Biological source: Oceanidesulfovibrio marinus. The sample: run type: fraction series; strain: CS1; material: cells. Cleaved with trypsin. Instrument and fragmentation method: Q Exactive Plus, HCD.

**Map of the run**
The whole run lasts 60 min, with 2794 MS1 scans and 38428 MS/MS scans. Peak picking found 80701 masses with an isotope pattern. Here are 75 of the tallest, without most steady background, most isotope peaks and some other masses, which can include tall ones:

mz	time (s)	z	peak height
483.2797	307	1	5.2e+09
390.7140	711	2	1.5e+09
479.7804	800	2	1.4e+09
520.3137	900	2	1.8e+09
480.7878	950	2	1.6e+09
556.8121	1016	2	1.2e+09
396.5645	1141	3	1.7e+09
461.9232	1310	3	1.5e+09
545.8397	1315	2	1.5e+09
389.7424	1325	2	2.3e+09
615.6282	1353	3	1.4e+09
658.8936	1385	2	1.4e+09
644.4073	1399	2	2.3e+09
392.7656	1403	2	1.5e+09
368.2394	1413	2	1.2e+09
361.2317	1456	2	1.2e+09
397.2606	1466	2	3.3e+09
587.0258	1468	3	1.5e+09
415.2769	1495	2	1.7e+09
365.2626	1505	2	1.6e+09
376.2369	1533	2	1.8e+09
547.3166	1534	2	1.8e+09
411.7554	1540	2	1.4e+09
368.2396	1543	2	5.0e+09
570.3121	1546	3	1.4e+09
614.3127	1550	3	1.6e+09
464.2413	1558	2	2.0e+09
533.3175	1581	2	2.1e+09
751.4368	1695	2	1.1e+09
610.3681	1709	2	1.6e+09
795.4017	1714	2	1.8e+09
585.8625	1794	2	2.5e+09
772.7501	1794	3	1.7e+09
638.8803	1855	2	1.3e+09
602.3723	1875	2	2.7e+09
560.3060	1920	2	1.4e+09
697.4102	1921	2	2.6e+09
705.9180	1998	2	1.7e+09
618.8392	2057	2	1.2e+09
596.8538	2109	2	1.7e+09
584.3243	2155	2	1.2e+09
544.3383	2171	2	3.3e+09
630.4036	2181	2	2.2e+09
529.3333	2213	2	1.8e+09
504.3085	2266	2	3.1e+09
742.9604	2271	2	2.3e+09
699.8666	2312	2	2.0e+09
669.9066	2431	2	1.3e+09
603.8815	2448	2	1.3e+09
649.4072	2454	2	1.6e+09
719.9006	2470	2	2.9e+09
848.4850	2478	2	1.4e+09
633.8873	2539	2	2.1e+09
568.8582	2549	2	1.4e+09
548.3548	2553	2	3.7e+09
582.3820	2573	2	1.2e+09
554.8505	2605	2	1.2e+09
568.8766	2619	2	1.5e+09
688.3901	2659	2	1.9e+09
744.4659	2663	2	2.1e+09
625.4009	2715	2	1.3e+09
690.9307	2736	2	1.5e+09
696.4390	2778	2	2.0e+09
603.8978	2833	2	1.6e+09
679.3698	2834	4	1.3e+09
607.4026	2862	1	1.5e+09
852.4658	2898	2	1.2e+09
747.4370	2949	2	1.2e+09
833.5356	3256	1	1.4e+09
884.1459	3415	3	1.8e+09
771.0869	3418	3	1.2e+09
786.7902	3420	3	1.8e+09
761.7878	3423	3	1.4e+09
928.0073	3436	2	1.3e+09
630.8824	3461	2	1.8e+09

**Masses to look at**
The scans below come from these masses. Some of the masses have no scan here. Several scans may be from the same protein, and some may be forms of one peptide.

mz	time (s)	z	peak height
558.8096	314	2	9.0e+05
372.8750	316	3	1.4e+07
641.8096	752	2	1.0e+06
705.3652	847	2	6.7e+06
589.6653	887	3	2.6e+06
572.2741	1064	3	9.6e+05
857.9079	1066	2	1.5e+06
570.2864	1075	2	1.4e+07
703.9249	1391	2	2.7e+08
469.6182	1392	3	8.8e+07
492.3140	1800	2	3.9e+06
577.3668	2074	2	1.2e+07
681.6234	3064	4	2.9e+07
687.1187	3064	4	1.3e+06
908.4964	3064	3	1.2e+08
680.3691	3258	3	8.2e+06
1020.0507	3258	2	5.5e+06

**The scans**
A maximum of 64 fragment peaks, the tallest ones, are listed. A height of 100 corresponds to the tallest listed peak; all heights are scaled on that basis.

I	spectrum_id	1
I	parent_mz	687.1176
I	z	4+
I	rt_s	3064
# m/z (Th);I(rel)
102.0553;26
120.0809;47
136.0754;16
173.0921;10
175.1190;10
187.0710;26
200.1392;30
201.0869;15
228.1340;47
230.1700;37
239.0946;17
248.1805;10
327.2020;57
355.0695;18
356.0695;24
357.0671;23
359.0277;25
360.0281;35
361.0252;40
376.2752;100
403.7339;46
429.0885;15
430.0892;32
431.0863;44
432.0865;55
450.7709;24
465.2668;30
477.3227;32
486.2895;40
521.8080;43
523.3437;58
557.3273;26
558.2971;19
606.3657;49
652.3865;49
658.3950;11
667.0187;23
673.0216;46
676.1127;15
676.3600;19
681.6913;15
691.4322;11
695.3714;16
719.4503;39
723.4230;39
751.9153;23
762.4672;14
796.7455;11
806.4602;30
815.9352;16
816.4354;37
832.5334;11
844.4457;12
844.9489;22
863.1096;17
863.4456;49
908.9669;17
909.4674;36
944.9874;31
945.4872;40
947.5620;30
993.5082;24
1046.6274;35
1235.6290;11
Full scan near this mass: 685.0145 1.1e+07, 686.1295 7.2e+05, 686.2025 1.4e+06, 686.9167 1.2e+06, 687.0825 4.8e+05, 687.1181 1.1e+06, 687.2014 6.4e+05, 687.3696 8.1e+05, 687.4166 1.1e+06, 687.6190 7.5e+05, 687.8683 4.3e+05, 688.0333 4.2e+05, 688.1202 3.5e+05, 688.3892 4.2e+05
Match: unknown

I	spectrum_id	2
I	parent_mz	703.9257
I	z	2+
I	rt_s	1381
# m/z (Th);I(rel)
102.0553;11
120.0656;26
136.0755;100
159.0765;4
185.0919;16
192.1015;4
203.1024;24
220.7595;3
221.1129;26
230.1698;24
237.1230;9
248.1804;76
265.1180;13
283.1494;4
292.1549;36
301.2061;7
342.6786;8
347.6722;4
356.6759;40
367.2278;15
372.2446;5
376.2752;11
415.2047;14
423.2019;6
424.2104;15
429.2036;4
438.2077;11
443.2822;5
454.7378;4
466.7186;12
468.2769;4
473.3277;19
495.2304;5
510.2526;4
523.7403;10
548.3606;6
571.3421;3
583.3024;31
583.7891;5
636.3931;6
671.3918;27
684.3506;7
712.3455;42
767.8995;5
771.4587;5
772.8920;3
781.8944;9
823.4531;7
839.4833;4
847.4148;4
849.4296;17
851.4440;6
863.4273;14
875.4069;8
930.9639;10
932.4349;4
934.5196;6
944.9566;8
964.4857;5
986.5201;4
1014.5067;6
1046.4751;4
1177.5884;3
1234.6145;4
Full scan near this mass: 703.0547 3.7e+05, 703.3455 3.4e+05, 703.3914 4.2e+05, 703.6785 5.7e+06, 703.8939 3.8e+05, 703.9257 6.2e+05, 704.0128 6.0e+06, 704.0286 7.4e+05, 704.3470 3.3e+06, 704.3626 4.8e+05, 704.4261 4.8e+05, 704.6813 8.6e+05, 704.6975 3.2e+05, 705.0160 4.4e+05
Match: (+229.16)-AAAQTVYPK(+229.16) - 99%
From: C4-dicarboxylate ABC transporter substrate-binding protein (DQK91_04470, A0A6P1ZK02)
What each peak is: 136.0755 imm Y, 230.1698 cleaved tag, 301.2061 b1, 372.2446 b2, 376.2752 y1, 443.2822 b3, 473.3277 y2, 571.3421 b4, 636.3931 y3, 771.4587 b6, 934.5196 b7

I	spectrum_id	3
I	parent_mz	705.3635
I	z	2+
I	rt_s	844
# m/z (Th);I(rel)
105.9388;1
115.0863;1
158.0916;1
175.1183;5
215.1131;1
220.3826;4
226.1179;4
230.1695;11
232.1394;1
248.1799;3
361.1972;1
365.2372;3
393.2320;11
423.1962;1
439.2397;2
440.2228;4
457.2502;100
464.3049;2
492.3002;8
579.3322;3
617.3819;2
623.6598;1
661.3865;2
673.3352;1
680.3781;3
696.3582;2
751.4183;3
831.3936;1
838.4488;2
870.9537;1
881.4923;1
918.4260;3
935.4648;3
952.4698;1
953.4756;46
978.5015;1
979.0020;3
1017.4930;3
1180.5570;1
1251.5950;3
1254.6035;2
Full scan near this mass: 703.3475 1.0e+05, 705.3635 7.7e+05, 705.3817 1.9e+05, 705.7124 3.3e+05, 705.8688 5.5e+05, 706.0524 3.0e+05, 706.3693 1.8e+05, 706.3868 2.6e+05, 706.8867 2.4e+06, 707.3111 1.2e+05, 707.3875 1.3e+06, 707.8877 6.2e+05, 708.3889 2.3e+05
Match: (+229.16)-YVSTASDPQGR - 99%
From: Pseudouridine synthase (DQK91_06210, A0A6P1ZKE2)
What each peak is: 158.0916 y1-NH3, 175.1183 y1, 215.1131 y2-NH3, 226.1179 int. PQ, 230.1695 cleaved tag, 232.1394 y2, 365.2372 a1, 393.2320 b1, 439.2397 y4-H2O, 440.2228 y4-NH3, 457.2502 y4, 464.3049 a2, 492.3002 b2, 579.3322 b3, 680.3781 b4, 696.3582 precursor-H2O^2+, 751.4183 b5, 831.3936 y8, 838.4488 b6, 918.4260 y9, 935.4648 b7-H2O, 953.4756 b7, 1017.4930 y10

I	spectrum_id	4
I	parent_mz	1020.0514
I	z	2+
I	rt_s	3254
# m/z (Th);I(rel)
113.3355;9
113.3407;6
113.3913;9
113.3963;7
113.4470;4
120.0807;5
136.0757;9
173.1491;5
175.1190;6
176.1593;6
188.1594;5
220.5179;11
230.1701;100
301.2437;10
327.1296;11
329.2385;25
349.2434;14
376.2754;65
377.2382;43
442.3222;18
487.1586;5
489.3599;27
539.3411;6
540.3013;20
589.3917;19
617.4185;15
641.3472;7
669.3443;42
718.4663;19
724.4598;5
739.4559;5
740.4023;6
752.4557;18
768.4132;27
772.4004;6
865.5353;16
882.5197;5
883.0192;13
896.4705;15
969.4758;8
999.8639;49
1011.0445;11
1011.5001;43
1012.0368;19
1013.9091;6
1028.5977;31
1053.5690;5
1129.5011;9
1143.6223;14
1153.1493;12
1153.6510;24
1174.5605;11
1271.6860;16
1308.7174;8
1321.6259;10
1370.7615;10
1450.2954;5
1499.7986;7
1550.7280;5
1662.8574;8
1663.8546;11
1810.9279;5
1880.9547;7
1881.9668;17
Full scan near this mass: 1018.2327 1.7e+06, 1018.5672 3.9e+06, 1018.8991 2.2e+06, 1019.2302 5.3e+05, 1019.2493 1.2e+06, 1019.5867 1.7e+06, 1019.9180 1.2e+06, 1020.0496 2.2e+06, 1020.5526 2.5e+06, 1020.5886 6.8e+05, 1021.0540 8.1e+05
Match: (+229.16)-FYEVQDYFTQLK(+229.16) - 99%
From: C4-dicarboxylate ABC transporter substrate-binding protein (DQK91_04470, A0A6P1ZK02)
What each peak is: 120.0807 imm F, 136.0757 imm Y, 230.1701 cleaved tag, 349.2434 a1, 376.2754 y1, 377.2382 b1, 489.3599 y2, 540.3013 b2, 617.4185 y3, 641.3472 a3, 669.3443 b3, 718.4663 y4, 768.4132 b4, 865.5353 y5, 896.4705 b5, 1011.0445 precursor-H2O^2+, 1011.5001 b6, 1028.5977 y6, 1143.6223 y7, 1174.5605 b7, 1271.6860 y8, 1321.6259 b8, 1370.7615 y9, 1499.7986 y10, 1550.7280 b10, 1662.8574 y11, 1663.8546 y11 M+1

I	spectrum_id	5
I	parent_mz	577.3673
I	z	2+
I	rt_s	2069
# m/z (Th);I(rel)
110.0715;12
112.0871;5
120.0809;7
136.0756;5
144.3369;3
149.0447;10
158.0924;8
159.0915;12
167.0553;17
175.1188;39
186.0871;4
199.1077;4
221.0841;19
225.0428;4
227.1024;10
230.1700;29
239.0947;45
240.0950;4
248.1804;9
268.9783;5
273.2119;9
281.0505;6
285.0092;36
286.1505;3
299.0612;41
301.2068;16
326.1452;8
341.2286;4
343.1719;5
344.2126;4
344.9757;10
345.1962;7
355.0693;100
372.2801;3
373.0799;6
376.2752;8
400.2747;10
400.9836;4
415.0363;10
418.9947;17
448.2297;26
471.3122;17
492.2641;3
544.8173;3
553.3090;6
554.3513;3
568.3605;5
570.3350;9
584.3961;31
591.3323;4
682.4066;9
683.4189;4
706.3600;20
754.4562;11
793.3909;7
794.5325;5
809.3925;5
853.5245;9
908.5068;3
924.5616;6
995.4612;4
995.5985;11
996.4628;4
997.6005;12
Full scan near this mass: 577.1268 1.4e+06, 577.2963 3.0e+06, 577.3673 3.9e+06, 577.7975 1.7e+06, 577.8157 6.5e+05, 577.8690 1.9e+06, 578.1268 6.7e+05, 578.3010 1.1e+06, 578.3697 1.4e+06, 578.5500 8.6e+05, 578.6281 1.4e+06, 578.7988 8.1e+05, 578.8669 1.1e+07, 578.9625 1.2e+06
Match: (+229.16)-AVALPLGQR - 99%
From: Pseudouridine synthase (DQK91_06210, A0A6P1ZKE2)
What each peak is: 112.0871 imm R-NH3, 158.0924 y1-NH3, 175.1188 y1, 230.1700 cleaved tag, 273.2119 a1, 286.1505 y2-NH3, 301.2068 b1, 343.1719 y3-NH3, 372.2801 a2, 400.2747 b2, 471.3122 b3, 553.3090 y5-NH3, 568.3605 precursor-H2O^2+, 570.3350 y5, 584.3961 b4, 683.4189 y6, 754.4562 y7, 794.5325 b6, 853.5245 y8

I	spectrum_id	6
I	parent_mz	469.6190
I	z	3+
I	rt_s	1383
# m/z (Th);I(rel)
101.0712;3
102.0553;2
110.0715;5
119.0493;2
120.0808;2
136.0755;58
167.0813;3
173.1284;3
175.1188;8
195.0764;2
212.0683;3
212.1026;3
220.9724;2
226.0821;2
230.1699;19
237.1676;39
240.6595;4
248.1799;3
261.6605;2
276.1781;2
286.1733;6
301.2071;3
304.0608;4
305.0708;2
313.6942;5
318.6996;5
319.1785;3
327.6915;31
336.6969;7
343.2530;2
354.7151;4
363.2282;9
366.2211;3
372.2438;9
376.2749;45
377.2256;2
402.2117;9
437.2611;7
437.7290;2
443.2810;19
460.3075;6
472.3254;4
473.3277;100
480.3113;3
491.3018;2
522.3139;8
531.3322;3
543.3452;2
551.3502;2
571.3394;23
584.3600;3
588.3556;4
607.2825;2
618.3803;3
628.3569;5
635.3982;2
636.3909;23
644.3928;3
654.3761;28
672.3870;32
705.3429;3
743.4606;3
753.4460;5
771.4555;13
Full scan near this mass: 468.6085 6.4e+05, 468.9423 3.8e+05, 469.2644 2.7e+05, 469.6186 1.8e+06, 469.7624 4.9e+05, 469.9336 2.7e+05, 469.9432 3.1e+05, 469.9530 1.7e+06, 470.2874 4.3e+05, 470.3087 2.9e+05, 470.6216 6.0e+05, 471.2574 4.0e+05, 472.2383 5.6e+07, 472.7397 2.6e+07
The same neutral mass as scan 2, at another charge and at about the same time. Recurring here: that scan's b1, b2, b3, b4, b6, y1, y2 and y3.
Match: (+229.16)-AAAQTVYPK(+229.16) - 99%
From: C4-dicarboxylate ABC transporter substrate-binding protein (DQK91_04470, A0A6P1ZK02)
What each peak is: 101.0712 imm Q, 136.0755 imm Y, 230.1699 cleaved tag, 237.1676 y2^2+, 301.2071 b1, 318.6996 y3^2+, 372.2438 b2, 376.2749 y1, 443.2810 b3, 473.3277 y2, 543.3452 a4, 571.3394 b4, 618.3803 y3-H2O, 636.3909 y3, 644.3928 a5, 654.3761 b5-H2O, 672.3870 b5, 743.4606 a6, 753.4460 b6-H2O, 771.4555 b6

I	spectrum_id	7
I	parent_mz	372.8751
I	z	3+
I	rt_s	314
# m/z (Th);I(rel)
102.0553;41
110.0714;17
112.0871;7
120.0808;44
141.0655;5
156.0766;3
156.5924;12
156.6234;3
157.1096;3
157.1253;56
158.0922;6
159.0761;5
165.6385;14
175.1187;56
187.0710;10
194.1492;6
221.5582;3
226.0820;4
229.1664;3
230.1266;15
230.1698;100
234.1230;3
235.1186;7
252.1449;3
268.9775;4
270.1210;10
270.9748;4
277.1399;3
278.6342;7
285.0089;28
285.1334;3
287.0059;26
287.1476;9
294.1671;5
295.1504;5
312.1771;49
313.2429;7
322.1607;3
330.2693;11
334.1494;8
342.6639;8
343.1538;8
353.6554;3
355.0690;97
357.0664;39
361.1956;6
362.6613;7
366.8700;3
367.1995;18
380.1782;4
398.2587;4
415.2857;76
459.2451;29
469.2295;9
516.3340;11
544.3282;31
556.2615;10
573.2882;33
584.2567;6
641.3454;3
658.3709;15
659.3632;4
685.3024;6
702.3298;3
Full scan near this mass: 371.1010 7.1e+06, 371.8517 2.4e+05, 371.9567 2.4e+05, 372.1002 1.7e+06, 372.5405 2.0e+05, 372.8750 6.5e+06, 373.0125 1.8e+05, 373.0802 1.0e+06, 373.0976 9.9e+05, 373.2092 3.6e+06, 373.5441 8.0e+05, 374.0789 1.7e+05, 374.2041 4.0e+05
Match: K(+229.16)GENFHR - 95%
From: Hsp20/alpha crystallin family protein (DQK91_00595, A0A6P1ZPM8)
What each peak is: 102.0553 imm E, 110.0714 imm H, 112.0871 imm R-NH3, 120.0808 imm F, 156.5924 y2^2+, 157.1096 y1-H2O, 158.0922 y1-NH3, 159.0761 int. GE-CO, 175.1187 y1, 187.0710 int. GE, 230.1266 y3^2+, 230.1698 cleaved tag, 278.6342 y4-NH3^2+, 285.1334 int. FH, 287.1476 y4^2+, 294.1671 y2-H2O, 295.1504 y2-NH3, 312.1771 y2, 330.2693 a1, 342.6639 y5-H2O^2+, 343.1538 y5-NH3^2+, 366.8700 precursor-H2O^3+, 367.1995 precursor-NH3^3+, 380.1782 y6^2+, 398.2587 b2-NH3, 415.2857 b2, 459.2451 y3, 516.3340 a3, 544.3282 b3, 556.2615 y4-NH3, 573.2882 y4, 641.3454 b4-NH3, 658.3709 b4, 685.3024 y5-NH3, 702.3298 y5

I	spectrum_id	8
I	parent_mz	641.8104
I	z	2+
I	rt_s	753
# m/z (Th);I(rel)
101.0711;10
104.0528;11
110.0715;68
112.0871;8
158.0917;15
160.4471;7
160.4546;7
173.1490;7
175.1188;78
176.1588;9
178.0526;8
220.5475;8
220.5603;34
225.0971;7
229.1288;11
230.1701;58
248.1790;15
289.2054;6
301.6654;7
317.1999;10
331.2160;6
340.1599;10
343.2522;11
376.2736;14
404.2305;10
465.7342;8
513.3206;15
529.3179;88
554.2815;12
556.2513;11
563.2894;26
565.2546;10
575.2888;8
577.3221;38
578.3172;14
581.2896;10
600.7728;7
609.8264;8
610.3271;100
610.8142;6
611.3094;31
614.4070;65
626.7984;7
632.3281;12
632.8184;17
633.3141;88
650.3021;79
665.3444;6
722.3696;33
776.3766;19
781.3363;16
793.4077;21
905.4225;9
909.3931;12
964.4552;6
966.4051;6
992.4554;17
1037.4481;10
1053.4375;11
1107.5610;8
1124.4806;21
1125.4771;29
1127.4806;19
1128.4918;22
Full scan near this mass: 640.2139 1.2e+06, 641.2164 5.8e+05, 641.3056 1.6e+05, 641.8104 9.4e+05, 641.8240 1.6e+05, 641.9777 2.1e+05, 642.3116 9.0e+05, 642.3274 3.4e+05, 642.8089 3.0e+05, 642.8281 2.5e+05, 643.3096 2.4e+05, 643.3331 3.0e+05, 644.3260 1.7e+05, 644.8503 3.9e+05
Match: (+229.16)-SSMDMQQAR - 99%
From: Radical SAM protein (DQK91_21060, A0A6P1ZAW1)
What each peak is: 101.0711 imm Q, 104.0528 imm M, 112.0871 imm R-NH3, 158.0917 y1-NH3, 175.1188 y1, 229.1288 y2-NH3, 230.1701 cleaved tag, 289.2054 a1, 317.1999 b1, 404.2305 b2, 633.3141 y5, 650.3021 b4, 781.3363 b5, 909.3931 b6, 966.4051 y8, 1037.4481 b7

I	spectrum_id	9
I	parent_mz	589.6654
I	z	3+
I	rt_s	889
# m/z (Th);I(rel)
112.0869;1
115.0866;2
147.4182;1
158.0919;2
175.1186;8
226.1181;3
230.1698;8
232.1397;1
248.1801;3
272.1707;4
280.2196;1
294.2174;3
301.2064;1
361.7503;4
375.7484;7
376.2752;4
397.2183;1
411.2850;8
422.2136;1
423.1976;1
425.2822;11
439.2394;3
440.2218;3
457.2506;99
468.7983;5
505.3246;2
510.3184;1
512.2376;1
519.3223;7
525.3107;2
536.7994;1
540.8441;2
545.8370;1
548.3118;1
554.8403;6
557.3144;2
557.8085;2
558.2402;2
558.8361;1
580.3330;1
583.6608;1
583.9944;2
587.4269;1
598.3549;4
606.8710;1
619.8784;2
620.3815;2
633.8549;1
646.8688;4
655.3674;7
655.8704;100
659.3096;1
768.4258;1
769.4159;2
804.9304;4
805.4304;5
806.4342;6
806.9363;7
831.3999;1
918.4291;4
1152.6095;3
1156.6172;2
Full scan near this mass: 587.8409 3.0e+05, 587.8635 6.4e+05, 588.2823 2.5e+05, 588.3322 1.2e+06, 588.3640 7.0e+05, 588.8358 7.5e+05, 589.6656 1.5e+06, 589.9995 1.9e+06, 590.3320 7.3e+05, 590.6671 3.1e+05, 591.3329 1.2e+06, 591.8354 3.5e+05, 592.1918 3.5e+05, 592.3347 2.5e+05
Compared with scan 3, the neutral mass is about 357.26 Da heavier. Recurring here: scan 3's y1, y2, y4, y8 and y9.
Match: (+229.16)-K(+229.16)YVSTASDPQGR - 99%
From: Pseudouridine synthase (DQK91_06210, A0A6P1ZKE2)
What each peak is: 112.0869 imm R-NH3, 158.0919 y1-NH3, 175.1186 y1, 226.1181 int. PQ, 230.1698 cleaved tag, 232.1397 y2, 294.2174 b1^2+, 375.7484 b2^2+, 425.2822 b3^2+, 439.2394 y4-H2O, 440.2218 y4-NH3, 457.2506 y4, 468.7983 b4^2+, 510.3184 b5-H2O^2+, 519.3223 b5^2+, 545.8370 b6-H2O^2+, 554.8403 b6^2+, 583.6608 precursor-H2O^3+, 583.9944 precursor-H2O^3+ M+1, 587.4269 b1, 598.3549 b7^2+, 646.8688 b8-H2O^2+, 655.8704 b8^2+, 659.3096 y6, 768.4258 b10^2+, 831.3999 y8, 918.4291 y9

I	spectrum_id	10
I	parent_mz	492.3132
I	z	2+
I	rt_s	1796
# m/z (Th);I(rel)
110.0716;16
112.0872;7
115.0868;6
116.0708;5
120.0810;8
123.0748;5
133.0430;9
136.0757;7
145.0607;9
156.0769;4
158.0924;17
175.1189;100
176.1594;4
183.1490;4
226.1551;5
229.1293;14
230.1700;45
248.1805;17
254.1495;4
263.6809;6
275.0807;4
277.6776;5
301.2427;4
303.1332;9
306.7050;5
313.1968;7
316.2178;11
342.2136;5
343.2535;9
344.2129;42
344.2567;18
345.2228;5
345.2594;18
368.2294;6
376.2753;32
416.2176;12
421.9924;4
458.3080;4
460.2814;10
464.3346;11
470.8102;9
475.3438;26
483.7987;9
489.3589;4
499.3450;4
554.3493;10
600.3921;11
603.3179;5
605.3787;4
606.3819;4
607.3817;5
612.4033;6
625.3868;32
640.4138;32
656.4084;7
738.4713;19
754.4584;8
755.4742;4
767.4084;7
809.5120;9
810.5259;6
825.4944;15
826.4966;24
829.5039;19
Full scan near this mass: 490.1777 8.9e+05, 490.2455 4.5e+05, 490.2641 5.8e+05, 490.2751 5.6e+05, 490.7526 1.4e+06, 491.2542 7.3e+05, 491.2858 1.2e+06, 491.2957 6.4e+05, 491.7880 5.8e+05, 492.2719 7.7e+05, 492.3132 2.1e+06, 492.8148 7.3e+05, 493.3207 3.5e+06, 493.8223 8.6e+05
Match: (+229.16)-NPLALAR - 98%
From: Radical SAM protein (DQK91_21060, A0A6P1ZAW1)
What each peak is: 112.0872 imm R-NH3, 158.0924 y1-NH3, 175.1189 y1, 229.1293 y2-NH3, 230.1700 cleaved tag, 316.2178 a1, 342.2136 y3-NH3, 344.2129 b1, 483.7987 precursor-NH3^2+, 554.3493 b3, 607.3817 b4-H2O, 625.3868 b4, 640.4138 y6, 738.4713 b5, 809.5120 b6

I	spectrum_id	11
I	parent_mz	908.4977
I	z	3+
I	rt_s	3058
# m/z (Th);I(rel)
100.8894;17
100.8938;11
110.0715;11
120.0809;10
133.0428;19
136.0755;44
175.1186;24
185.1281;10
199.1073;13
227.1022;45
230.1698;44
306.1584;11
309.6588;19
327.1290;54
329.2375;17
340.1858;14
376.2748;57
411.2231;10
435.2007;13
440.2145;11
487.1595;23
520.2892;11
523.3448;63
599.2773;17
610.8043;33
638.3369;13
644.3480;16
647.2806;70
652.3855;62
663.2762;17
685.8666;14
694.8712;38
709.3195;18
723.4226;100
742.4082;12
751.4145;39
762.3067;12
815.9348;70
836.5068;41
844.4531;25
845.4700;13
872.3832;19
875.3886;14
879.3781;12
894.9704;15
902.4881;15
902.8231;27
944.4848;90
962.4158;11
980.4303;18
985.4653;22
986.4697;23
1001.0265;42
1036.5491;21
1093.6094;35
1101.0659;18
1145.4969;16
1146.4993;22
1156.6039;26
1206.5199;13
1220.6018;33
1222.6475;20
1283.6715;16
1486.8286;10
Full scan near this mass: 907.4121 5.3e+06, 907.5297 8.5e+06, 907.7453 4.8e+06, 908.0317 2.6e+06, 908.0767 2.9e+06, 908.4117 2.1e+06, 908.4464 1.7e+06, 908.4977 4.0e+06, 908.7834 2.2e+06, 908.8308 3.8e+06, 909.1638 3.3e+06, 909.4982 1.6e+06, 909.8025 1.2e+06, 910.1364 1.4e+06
Match: (+229.16)-EARPEVQFTTLEGEALAEFK(+229.16) - 98%
From: C4-dicarboxylate ABC transporter substrate-binding protein (DQK91_04470, A0A6P1ZK02)
What each peak is: 120.0809 imm F, 185.1281 int. AL, 199.1073 int. PE-CO, 227.1022 int. PE, 230.1698 cleaved tag, 376.2748 y1, 520.2892 b7^2+, 523.3448 y2, 644.3480 b9^2+, 652.3855 y3, 685.8666 b10-H2O^2+, 694.8712 b10^2+, 723.4226 y4, 742.4082 b11-H2O^2+, 751.4145 b11^2+, 815.9348 b12^2+, 836.5068 y5, 844.4531 b13^2+, 902.4881 precursor-H2O^3+, 902.8231 precursor-NH3^3+, 944.4848 b15^2+, 1001.0265 b16^2+, 1036.5491 b17^2+, 1093.6094 y8, 1101.0659 b18^2+, 1222.6475 y9
Apparently also in the isolation window: (+229.16)-TAC(+57.02)M(+15.99)YIC(+57.02)PNDLM(+15.99)ILDPDEMR (3+, m/z 907.08): 175.1186 y1, 306.1584 y2, 435.2007 y3, 647.2806 y5, 709.3195 b4, 762.3067 y6, 872.3832 b5, 875.3886 y7, 985.4653 b6, 1145.4969 b7

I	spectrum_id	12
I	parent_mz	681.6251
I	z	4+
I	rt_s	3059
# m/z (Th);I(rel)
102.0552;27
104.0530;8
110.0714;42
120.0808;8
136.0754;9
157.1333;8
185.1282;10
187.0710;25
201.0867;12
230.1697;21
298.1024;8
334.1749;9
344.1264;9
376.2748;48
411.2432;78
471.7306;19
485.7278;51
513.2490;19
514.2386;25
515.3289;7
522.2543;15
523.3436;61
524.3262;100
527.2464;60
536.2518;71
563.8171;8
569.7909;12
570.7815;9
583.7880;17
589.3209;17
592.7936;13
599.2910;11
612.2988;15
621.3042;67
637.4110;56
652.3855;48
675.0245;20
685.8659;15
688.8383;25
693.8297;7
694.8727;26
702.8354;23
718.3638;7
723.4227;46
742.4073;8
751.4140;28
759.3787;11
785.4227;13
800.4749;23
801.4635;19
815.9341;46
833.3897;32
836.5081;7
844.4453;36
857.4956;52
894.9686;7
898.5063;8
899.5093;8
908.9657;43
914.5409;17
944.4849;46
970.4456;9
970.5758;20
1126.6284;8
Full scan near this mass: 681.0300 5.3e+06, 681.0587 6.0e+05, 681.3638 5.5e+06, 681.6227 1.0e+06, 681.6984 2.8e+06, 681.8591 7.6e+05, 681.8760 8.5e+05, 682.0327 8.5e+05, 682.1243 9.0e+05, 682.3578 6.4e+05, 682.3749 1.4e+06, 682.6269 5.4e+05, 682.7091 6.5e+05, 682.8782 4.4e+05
Same neutral mass as scan 11, at another charge and at about the same time. Shared peaks include that scan's b12^2+, b13^2+, b15^2+, y1, y2, y3, y4 and y5.
Match: (+229.16)-EARPEVQFTTLEGEALAEFK(+229.16) - 99%
From: C4-dicarboxylate ABC transporter substrate-binding protein (DQK91_04470, A0A6P1ZK02)
What each peak is: 102.0552 imm E, 120.0808 imm F, 230.1697 cleaved tag, 376.2748 y1, 523.3436 y2, 652.3855 y3, 685.8659 b10-H2O^2+, 694.8727 b10^2+, 723.4227 y4, 742.4073 b11-H2O^2+, 751.4140 b11^2+, 815.9341 b12^2+, 836.5081 y5, 844.4453 b13^2+, 908.9657 b14^2+, 944.4849 b15^2+

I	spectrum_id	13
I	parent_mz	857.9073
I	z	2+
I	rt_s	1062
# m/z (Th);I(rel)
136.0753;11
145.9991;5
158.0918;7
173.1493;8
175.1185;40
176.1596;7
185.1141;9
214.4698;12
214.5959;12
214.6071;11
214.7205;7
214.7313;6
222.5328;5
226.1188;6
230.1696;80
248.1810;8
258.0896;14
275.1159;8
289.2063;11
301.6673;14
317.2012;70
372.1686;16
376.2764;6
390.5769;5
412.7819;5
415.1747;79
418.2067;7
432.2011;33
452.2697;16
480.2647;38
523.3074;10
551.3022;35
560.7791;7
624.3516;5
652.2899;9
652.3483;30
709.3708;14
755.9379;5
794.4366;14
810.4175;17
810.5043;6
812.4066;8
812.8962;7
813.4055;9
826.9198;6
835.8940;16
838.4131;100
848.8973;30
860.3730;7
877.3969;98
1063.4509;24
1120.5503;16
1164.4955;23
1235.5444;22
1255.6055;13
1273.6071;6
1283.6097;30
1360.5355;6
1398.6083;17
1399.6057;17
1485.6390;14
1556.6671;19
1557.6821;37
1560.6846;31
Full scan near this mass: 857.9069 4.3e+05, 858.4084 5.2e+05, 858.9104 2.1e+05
Match: (+229.16)-SYATGEPQGYPC(+57.02)R - 99%
From: Radical SAM protein (DQK91_21060, A0A6P1ZAW1)
What each peak is: 136.0753 imm Y, 158.0918 y1-NH3, 175.1185 y1, 226.1188 int. PQ, 230.1696 cleaved tag, 258.0896 int. PC(+57.02), 289.2063 a1, 317.2012 b1, 415.1747 y3-NH3, 432.2011 y3, 452.2697 a2, 480.2647 b2, 523.3074 a3, 551.3022 b3, 624.3516 a4, 652.2899 y5, 652.3483 b4, 709.3708 b5, 810.4175 a6, 838.4131 b6, 848.8973 precursor-H2O^2+, 860.3730 y7-NH3, 877.3969 y7, 1063.4509 y9, 1120.5503 b9, 1235.5444 y11, 1255.6055 a10, 1283.6097 b10, 1398.6083 y12, 1399.6057 y12 M+1

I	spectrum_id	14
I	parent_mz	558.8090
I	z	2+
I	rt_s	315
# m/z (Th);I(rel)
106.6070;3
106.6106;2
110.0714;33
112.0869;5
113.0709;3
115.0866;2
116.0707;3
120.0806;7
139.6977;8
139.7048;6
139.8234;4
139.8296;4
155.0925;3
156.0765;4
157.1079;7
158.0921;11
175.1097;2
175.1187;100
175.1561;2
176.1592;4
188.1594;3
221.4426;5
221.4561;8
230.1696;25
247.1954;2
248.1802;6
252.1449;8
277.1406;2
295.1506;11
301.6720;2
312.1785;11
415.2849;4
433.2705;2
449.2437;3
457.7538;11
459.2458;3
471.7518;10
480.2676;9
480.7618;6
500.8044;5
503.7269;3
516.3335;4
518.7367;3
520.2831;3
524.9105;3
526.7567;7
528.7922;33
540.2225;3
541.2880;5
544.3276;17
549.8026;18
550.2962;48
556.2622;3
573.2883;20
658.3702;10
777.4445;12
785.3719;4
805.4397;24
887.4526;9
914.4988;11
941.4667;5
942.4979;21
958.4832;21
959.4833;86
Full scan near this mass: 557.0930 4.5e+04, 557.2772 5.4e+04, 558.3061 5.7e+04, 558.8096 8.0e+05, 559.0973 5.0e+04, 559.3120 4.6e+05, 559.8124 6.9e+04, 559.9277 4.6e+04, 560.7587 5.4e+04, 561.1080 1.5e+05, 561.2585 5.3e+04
Match: K(+229.16)GENFHR - 40%; or (+229.16)-KGENFHR - 25%; or something else - 35%
Same sequence; the site is what is uncertain.
From: Hsp20/alpha crystallin family protein (DQK91_00595, A0A6P1ZPM8), if the peptide is right
What each peak is (best match): 110.0714 imm H, 112.0869 imm R-NH3, 120.0806 imm F, 157.1079 y1-H2O, 158.0921 y1-NH3, 175.1187 y1, 230.1696 cleaved tag, 295.1506 y2-NH3, 312.1785 y2, 415.2849 b2, 459.2458 y3, 471.7518 b6^2+, 516.3335 a3, 544.3276 b3, 549.8026 precursor-H2O^2+, 550.2962 precursor-NH3^2+, 556.2622 y4-NH3, 573.2883 y4, 658.3702 b4, 777.4445 a5, 805.4397 b5, 914.4988 a6, 942.4979 b6

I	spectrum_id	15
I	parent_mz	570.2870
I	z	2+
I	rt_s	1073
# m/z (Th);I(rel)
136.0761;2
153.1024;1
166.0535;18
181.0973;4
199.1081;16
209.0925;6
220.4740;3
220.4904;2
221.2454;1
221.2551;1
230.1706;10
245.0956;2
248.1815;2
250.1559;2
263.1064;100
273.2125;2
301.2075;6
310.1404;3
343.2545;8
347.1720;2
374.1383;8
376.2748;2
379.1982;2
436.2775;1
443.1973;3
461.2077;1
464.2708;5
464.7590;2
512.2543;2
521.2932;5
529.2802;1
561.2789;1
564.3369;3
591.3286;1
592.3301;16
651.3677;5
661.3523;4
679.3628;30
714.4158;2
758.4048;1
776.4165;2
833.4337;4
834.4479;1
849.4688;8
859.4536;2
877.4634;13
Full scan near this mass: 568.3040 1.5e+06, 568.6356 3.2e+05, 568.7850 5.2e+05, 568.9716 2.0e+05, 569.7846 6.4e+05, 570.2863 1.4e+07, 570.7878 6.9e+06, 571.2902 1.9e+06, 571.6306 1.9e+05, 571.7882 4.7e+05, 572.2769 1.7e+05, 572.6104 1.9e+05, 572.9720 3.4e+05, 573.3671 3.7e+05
Match: (+229.16)-AYGASPTPM(+15.99) - 99%
From: C4-dicarboxylate ABC transporter substrate-binding protein (DQK91_04470, A0A6P1ZK02)
What each peak is: 136.0761 imm Y, 166.0535 y1, 199.1081 y2-CH4SO, 230.1706 cleaved tag, 245.0956 y2-H2O, 263.1064 y2, 273.2125 a1, 301.2075 b1, 436.2775 a2, 443.1973 y4-H2O, 461.2077 y4, 464.2708 b2, 521.2932 b3, 561.2789 precursor-H2O^2+, 564.3369 a4, 592.3301 b4, 651.3677 a5, 661.3523 b5-H2O, 679.3628 b5, 758.4048 b6-H2O, 776.4165 b6, 849.4688 a7, 859.4536 b7-H2O, 877.4634 b7

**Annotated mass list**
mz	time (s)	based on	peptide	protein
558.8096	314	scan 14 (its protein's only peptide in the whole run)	K(+229.16)GENFHR (only a guess)	Hsp20/alpha crystallin family protein (A0A6P1ZPM8), if the peptide is right (rests on one peptide)
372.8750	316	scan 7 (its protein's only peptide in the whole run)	K(+229.16)GENFHR	Hsp20/alpha crystallin family protein (A0A6P1ZPM8) (rests on one peptide)
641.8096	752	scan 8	(+229.16)-SSMDMQQAR	Radical SAM protein (A0A6P1ZAW1)
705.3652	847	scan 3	(+229.16)-YVSTASDPQGR	Pseudouridine synthase (A0A6P1ZKE2)
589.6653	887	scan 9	(+229.16)-K(+229.16)YVSTASDPQGR	Pseudouridine synthase (A0A6P1ZKE2)
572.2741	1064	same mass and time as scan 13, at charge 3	(+229.16)-SYATGEPQGYPC(+57.02)R	Radical SAM protein (A0A6P1ZAW1)
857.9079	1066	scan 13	(+229.16)-SYATGEPQGYPC(+57.02)R	Radical SAM protein (A0A6P1ZAW1)
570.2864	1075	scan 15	(+229.16)-AYGASPTPM(+15.99)	C4-dicarboxylate ABC transporter substrate-binding protein (A0A6P1ZK02)
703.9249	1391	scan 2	(+229.16)-AAAQTVYPK(+229.16)	C4-dicarboxylate ABC transporter substrate-binding protein (A0A6P1ZK02)
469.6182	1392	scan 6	(+229.16)-AAAQTVYPK(+229.16)	C4-dicarboxylate ABC transporter substrate-binding protein (A0A6P1ZK02)
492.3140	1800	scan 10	(+229.16)-NPLALAR	Radical SAM protein (A0A6P1ZAW1)
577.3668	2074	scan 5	(+229.16)-AVALPLGQR	Pseudouridine synthase (A0A6P1ZKE2)
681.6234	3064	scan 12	(+229.16)-EARPEVQFTTLEGEALAEFK(+229.16)	C4-dicarboxylate ABC transporter substrate-binding protein (A0A6P1ZK02)
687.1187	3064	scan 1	not assigned	-
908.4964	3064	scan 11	(+229.16)-EARPEVQFTTLEGEALAEFK(+229.16)	C4-dicarboxylate ABC transporter substrate-binding protein (A0A6P1ZK02)
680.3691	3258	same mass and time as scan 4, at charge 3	(+229.16)-FYEVQDYFTQLK(+229.16)	C4-dicarboxylate ABC transporter substrate-binding protein (A0A6P1ZK02)
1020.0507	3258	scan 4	(+229.16)-FYEVQDYFTQLK(+229.16)	C4-dicarboxylate ABC transporter substrate-binding protein (A0A6P1ZK02)

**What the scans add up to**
- Scans 2, 4, 6, 11, 12 and 15: 4 peptides of C4-dicarboxylate ABC transporter substrate-binding protein (DQK91_04470, A0A6P1ZK02). These scans cover residues 189-197, 226-237 and 291-319 of its 349 residues.
- Scans 3, 5 and 9: 3 peptides of Pseudouridine synthase (DQK91_06210, A0A6P1ZKE2). These scans cover residues 56-64 and 77-88 of its 256 residues.
- Scans 8, 10 and 13: 3 peptides of Radical SAM protein (DQK91_21060, A0A6P1ZAW1). These scans cover residues 51-59, 303-315 and 381-387 of its 438 residues.